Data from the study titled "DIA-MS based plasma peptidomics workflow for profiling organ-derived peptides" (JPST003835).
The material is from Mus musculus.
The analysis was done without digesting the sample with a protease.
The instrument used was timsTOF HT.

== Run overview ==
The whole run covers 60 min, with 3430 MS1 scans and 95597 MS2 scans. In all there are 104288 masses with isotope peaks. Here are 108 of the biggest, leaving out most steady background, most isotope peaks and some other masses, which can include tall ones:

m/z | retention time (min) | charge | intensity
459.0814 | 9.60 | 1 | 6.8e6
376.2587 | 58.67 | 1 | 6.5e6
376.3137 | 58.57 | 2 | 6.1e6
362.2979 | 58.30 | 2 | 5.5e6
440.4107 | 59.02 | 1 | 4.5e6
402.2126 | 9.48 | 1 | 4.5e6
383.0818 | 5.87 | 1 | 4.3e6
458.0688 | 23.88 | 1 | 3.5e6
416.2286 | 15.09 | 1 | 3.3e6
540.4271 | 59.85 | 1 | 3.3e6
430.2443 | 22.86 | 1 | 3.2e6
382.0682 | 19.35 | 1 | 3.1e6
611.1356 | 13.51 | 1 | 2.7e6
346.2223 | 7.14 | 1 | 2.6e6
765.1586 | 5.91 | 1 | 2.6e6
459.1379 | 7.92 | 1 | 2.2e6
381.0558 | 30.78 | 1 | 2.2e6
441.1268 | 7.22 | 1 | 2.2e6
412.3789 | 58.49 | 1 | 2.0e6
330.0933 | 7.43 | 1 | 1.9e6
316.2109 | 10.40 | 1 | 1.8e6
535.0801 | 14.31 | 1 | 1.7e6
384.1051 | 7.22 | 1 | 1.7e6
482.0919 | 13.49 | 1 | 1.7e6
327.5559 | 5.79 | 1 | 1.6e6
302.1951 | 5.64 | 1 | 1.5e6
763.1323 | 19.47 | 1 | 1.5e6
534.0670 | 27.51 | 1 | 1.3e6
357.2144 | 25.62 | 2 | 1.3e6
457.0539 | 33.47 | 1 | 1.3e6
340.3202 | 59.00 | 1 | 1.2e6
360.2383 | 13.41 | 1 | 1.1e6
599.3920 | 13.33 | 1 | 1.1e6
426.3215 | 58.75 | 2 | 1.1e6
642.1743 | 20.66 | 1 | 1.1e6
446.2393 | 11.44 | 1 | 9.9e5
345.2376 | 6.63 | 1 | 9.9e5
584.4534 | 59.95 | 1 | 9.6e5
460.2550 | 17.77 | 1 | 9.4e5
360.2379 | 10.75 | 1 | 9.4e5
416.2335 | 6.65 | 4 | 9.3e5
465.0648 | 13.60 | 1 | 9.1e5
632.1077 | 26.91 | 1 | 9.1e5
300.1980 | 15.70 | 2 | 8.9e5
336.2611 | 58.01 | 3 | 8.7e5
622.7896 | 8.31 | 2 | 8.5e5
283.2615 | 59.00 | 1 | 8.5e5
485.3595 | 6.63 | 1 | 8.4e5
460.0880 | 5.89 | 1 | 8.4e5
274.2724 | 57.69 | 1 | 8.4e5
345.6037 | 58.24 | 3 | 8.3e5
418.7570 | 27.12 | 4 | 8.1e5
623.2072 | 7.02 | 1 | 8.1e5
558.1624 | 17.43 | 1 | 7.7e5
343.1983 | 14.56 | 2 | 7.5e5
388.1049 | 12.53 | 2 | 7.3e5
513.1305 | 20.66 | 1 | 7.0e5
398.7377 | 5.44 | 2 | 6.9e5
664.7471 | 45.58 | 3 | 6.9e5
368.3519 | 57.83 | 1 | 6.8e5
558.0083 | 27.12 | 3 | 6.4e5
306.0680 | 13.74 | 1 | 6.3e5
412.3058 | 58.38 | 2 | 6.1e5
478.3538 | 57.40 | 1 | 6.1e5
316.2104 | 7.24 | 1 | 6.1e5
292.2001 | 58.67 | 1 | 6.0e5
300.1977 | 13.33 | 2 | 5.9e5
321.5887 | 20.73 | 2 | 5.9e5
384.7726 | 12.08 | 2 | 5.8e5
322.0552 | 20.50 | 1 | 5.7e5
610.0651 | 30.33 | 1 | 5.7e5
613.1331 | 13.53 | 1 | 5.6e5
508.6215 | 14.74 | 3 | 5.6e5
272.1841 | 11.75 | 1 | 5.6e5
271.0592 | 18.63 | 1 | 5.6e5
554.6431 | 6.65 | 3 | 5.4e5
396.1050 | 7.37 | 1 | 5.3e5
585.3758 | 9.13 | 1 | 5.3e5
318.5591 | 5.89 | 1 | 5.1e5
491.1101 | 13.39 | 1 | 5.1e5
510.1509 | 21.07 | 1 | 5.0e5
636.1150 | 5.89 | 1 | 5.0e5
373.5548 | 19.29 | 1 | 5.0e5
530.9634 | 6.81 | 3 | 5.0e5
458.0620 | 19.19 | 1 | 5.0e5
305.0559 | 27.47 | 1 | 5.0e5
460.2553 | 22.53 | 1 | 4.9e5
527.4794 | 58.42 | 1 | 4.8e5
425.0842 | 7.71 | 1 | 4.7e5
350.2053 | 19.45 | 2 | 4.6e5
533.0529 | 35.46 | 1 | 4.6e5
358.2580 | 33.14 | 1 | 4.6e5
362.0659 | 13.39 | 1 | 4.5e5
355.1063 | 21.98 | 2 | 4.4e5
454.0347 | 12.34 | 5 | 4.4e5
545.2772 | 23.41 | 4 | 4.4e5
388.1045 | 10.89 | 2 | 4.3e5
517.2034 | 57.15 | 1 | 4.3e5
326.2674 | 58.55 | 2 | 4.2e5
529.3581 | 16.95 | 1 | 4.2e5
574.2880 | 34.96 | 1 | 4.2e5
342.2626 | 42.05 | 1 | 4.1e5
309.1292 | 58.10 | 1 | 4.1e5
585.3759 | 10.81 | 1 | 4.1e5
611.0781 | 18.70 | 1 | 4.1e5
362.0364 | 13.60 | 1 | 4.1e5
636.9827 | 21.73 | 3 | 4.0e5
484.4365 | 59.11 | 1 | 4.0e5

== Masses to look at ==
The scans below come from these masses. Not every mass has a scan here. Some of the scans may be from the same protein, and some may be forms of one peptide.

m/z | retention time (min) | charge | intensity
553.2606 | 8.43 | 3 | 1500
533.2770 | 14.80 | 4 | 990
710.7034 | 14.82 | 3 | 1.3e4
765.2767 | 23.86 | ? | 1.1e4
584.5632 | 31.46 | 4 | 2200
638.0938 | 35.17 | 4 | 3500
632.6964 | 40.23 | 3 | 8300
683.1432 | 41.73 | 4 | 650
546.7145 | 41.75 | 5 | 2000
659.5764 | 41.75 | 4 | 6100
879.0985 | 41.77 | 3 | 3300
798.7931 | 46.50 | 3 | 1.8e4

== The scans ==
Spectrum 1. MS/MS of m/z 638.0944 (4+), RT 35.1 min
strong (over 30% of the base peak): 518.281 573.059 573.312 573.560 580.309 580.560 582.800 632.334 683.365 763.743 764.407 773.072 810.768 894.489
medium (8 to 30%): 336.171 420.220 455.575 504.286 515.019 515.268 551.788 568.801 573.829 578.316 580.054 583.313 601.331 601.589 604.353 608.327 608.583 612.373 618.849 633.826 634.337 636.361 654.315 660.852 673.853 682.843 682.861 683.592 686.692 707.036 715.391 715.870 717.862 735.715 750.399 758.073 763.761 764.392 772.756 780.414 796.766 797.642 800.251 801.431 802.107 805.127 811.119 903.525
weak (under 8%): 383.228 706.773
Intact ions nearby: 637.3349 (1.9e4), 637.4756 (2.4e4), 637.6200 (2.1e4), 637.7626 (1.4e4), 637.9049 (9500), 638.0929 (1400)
Labelled peaks: y7 at 894.489 | b5^2 at 336.171 | b7^2 +PA at 420.220 | b9^2 +PV at 518.281 | b10^2 +E at 582.800 | b11^2 +V at 632.334 | b12^2 +T at 682.861 | b12^3 at 455.575 | b13^2 +Y at 764.392 | b19^3 at 773.072 | b20^3 +I at 810.768 | b5-NH3 at 654.315 | b12-H2O^2 at 673.853
Top hit: (+42.01)-ARMNRPAPVEVTYKNMRFLIT
Certainty: very strong
From: Protein tyrosine phosphatase type IVA 1 (Ptp4a1, Q63739)

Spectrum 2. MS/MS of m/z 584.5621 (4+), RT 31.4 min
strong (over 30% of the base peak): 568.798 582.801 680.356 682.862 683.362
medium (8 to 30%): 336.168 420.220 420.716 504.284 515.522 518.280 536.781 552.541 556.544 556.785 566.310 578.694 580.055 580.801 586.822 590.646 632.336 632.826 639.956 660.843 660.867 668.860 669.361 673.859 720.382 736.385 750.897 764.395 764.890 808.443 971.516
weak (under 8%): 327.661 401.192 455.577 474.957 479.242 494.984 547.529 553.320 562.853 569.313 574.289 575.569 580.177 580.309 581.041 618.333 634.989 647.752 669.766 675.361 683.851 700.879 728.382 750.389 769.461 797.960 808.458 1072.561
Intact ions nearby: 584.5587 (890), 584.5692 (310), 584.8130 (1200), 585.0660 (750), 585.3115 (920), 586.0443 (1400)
Compared with scan 1, this peptide measures about 214.13 Da lighter. The peaks in common include scan 1's b5^2, b7^2, b9^2, b10^2, b11^2, b12^2, b12^3 and b13^2. Moved by the same mass: scan 1's y7 to 680.356 (y5 here).
Labelled peaks: y4 at 566.310 | y5 +N at 680.356 | y6 +K at 808.443 | y7 +Y at 971.516 | y8 +T at 1072.561 | y8^2 at 536.781 | b3 +(+42.01)-ARM at 401.192 | b5^2 +NR at 336.168 | b7^2 +PA at 420.220 | b9^2 +PV at 518.280 | b10^2 +E at 582.801 | b11^2 +V at 632.336 | b12^2 +T at 682.862 | b12^3 at 455.577 | b13^2 +Y at 764.395 | b15^3 +KN at 590.646 | b5-NH3^2 at 327.661 | b6-H2O at 750.389 | b10-NH3^2 at 574.289 | b12-H2O^2 at 673.859 | prec-H2O^4 at 580.055 | prec-NH3^4 at 580.309 | b12^2 iso1 at 683.362
Top hit: (+42.01)-ARMNRPAPVEVTYKNMRFL
Certainty: very strong
From: Protein tyrosine phosphatase type IVA 1 (Ptp4a1, Q63739)

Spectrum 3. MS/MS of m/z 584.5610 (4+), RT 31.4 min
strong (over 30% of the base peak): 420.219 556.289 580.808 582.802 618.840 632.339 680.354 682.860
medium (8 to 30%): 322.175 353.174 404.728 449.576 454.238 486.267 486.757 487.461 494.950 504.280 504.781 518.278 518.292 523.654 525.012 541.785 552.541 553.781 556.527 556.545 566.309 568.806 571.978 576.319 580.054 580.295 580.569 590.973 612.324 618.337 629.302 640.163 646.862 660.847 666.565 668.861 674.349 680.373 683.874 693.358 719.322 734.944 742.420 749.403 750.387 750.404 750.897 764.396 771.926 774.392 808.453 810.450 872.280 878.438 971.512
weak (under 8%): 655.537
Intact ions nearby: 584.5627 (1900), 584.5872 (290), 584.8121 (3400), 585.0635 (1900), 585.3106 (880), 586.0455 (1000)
Same precursor as scan 2 and at about the same time. Recurring here: scan 2's b10^2, b11^2, b12^2, b13^2, y4, y5, y6 and y7.
Labelled peaks: y4 at 566.309 | y5 +N at 680.354 | y6 +K at 808.453 | y6^2 at 404.728 | y7 +Y at 971.512 | y7^2 at 486.267 | b7^2 at 420.219 | b9^2 +PV at 518.278 | b10^2 +E at 582.802 | b11^2 +V at 632.339 | b12^2 +T at 682.860 | b13^2 +Y at 764.396 | b6-H2O at 750.387 | b12-NH3^2 at 674.349 | prec-H2O^4 at 580.054 | prec-NH3^4 at 580.295
Top hit: (+42.01)-ARMNRPAPVEVTYKNMRFL
Certainty: strong
From: Protein tyrosine phosphatase type IVA 1 (Ptp4a1, Q63739)

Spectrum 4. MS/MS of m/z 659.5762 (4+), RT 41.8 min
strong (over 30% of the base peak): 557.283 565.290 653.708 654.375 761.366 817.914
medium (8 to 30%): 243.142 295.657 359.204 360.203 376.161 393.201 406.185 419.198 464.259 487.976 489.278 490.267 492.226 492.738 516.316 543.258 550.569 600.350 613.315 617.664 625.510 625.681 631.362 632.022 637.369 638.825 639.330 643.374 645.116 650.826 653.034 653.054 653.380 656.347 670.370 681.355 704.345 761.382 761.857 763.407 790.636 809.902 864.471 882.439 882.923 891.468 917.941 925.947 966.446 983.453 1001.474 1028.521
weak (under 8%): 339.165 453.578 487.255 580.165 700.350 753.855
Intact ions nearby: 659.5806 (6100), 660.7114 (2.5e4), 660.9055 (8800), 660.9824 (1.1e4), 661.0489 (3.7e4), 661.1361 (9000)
Labelled peaks: y3 +PSR at 359.204 | y4 +Q at 487.255 | y5 +L at 600.350 | y6 +Y at 763.407 | y7 +Q at 891.468 | y8 +H at 1028.521 | y9^2 +T at 565.290 | y10^2 +F at 638.825 | y11^2 +M at 704.345 | y12^2 +N at 761.366 | y13^2 +L at 817.914 | y14^2 +E at 882.439 | y15^2 +S at 925.947 | y16^2 +D at 983.453 | b2 +NK at 243.142 | b5 +AGW at 557.283 | b6 +L at 670.370 | b7^2 +D at 393.201 | b9 +SE at 1001.474 | b13^2 at 753.855 | b9-H2O^2 at 492.226 | y10^2 iso1 at 639.330
Top hit: NKAGWLDSELNMFTHQYLQPSR
Certainty: very strong
From: Mitofusin-2 (Mfn2, Q80U63)

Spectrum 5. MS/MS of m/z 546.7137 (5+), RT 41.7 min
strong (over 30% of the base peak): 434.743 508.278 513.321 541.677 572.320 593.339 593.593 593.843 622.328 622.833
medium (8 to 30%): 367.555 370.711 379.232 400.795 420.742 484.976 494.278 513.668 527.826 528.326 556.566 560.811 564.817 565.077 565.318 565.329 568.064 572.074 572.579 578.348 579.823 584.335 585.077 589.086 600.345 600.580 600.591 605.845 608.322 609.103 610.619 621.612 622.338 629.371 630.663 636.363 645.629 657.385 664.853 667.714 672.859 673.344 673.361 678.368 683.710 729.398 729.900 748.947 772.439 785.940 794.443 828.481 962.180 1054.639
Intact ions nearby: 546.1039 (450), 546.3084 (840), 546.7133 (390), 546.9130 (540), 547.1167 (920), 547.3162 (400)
Labelled peaks: b6^2 at 370.711 | b7^2 +Q at 434.743 | b8^2 +F at 508.278 | b9^2 +I at 564.817 | b10^2 +D at 622.328 | b11^2 +T at 672.859 | b12^2 +I at 729.398 | b13^2 +I at 785.940 | b4-NH3 at 494.278 | b10^2 iso1 at 622.833 | b11^2 iso1 at 673.361 | b12^2 iso1 at 729.900
Top hit: RRPTTQQFIDTIIKKYGTHLLIS
Certainty: strong
From: BMP/retinoic acid-inducible neural-specific protein 1 (Brinp1, Q920P3)

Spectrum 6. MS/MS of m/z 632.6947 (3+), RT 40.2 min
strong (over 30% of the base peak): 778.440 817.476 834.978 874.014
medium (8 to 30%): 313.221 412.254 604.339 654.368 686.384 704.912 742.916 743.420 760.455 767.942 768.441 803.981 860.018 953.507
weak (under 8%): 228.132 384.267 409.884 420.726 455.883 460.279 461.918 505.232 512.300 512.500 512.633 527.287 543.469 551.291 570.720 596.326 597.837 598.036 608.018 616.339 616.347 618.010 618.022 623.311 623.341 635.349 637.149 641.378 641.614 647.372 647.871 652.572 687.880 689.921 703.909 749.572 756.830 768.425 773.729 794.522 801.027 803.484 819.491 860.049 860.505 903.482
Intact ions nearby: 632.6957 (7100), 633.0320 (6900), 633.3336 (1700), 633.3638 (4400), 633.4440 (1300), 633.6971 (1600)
Labelled peaks: y11^2 at 686.384 | y12^2 +L at 742.916 | y13^2 +A at 778.440 | y14^2 +I at 834.978 | b3 +GGL at 228.132 | b5 +IA at 412.254 | b8 +LRL at 794.522 | b13^2 at 703.909 | b14^2 +Q at 767.942 | b15^2 +V at 817.476 | b16^2 +L at 874.014 | y12^2 iso1 at 743.420 | b14^2 iso1 at 768.441
Top hit: GGLIALRLPETREQVLM
Certainty: very strong
From: Synaptic vesicle glycoprotein 2B (Sv2b, Q8BG39)

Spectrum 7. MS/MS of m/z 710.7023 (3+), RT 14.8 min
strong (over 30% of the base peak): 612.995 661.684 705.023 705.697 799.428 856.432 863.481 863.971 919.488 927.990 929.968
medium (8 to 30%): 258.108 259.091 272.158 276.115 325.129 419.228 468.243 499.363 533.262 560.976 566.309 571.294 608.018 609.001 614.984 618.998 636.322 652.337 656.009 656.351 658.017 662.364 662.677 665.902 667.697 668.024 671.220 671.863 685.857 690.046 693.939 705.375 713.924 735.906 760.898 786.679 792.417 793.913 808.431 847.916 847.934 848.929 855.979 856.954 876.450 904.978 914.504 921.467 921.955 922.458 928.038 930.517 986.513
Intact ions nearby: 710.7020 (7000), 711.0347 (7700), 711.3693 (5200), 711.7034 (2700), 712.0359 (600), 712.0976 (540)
Labelled peaks: y2 +QE at 276.115 | y15^2 at 856.432 | y16^2 +F at 929.968 | y17^2 +I at 986.513 | b3 +SAI at 272.158 | b4 +F at 419.228 | b6 +GG at 533.262 | b12^2 at 636.322 | b13^2 +V at 685.857 | b15^2 +VQ at 799.428 | b16^2 +K at 863.481 | b17^2 +E at 927.990 | y2-H2O at 258.108 | y2-NH3 at 259.091 | y15-NH3^2 at 847.934 | y16-NH3^2 at 921.467 | b17-NH3^2 at 919.488 | prec-NH3^3 at 705.023
Top hit: SAIFGGARPREEVVQKEQE
Certainty: very strong
From: Eukaryotic translation initiation factor 4H (Eif4h, Q9WUK2)

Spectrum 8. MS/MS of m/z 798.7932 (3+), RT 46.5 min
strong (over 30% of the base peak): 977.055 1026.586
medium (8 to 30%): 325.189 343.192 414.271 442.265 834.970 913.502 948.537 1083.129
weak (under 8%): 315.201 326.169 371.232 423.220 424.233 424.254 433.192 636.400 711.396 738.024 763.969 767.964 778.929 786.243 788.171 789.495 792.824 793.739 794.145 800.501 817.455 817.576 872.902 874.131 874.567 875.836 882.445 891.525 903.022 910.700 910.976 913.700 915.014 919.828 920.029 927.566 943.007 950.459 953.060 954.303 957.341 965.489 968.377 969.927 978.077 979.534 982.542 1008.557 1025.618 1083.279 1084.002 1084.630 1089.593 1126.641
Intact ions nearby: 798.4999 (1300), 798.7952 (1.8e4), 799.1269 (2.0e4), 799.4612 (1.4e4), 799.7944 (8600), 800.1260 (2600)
Labelled peaks: y14^2 at 834.970 | y15^2 +L at 891.525 | y16^2 +G at 920.029 | y17^2 +G at 948.537 | y18^2 +G at 977.055 | y19^2 +V at 1026.586 | y20^2 +L at 1083.129 | y21^2 +S at 1126.641 | b4 at 343.192 | b5 +V at 442.265 | b19^2 at 953.060 | b4-H2O at 325.189 | b5-H2O at 424.254 | b20-NH3^2 at 1008.557 | a4 at 315.201 | a5 at 414.271
Top hit: AASLVGGGLIALRLPETREQVLM
Certainty: strong
From: Synaptic vesicle glycoprotein 2B (Sv2b, Q8BG39)

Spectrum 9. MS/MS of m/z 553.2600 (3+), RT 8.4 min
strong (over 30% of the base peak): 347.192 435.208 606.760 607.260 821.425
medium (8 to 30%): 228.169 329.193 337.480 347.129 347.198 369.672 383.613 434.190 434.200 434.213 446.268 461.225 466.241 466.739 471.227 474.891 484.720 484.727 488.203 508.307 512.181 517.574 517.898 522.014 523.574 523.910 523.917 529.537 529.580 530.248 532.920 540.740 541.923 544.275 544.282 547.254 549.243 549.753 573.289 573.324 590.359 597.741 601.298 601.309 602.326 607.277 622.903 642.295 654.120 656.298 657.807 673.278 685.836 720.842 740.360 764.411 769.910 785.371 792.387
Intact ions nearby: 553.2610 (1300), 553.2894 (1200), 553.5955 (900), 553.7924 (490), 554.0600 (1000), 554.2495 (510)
Labelled peaks: y3 +KEA at 347.192 | y4 +V at 446.268 | b4 at 488.203 | b5 +L at 601.298 | b7^2 +HE at 434.200 | b8^2 +T at 484.727 | b9^2 +E at 549.243 | b10^2 +D at 606.760 | b11^2 +V at 656.298 | b9-NH3^2 at 540.740 | prec-H2O^3 at 547.254 | b10^2 iso1 at 607.260
Top hit: RDDTLHETEDVKEA
Certainty: very strong
From: Cytochrome b-c1 complex subunit 7 (Uqcrb, Q9D855)

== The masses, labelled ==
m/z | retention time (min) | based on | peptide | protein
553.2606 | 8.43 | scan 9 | RDDTLHETEDVKEA | Uqcrb
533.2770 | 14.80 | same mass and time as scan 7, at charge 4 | SAIFGGARPREEVVQKEQE | Eif4h
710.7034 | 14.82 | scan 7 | SAIFGGARPREEVVQKEQE | Eif4h
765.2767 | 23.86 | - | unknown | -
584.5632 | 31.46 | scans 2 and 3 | (+42.01)-ARMNRPAPVEVTYKNMRFL | Ptp4a1
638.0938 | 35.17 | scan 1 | (+42.01)-ARMNRPAPVEVTYKNMRFLIT | Ptp4a1
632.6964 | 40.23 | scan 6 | GGLIALRLPETREQVLM | Sv2b
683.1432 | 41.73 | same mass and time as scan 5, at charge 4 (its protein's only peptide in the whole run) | RRPTTQQFIDTIIKKYGTHLLIS | Brinp1 (rests on one peptide)
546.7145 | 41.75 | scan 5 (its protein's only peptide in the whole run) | RRPTTQQFIDTIIKKYGTHLLIS | Brinp1 (rests on one peptide)
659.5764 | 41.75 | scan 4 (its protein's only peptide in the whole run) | NKAGWLDSELNMFTHQYLQPSR | Mfn2 (rests on one peptide)
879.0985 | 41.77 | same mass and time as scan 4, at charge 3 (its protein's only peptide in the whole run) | NKAGWLDSELNMFTHQYLQPSR | Mfn2 (rests on one peptide)
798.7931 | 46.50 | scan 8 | AASLVGGGLIALRLPETREQVLM | Sv2b

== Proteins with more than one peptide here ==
- Scans 1, 2 and 3: 2 peptides of Protein tyrosine phosphatase type IVA 1 (Ptp4a1, Q63739). These scans cover residues 2-22 of its 173 residues.
- Scans 6 and 8: 2 peptides of Synaptic vesicle glycoprotein 2B (Sv2b, Q8BG39). These scans cover residues 661-683 of its 683 residues.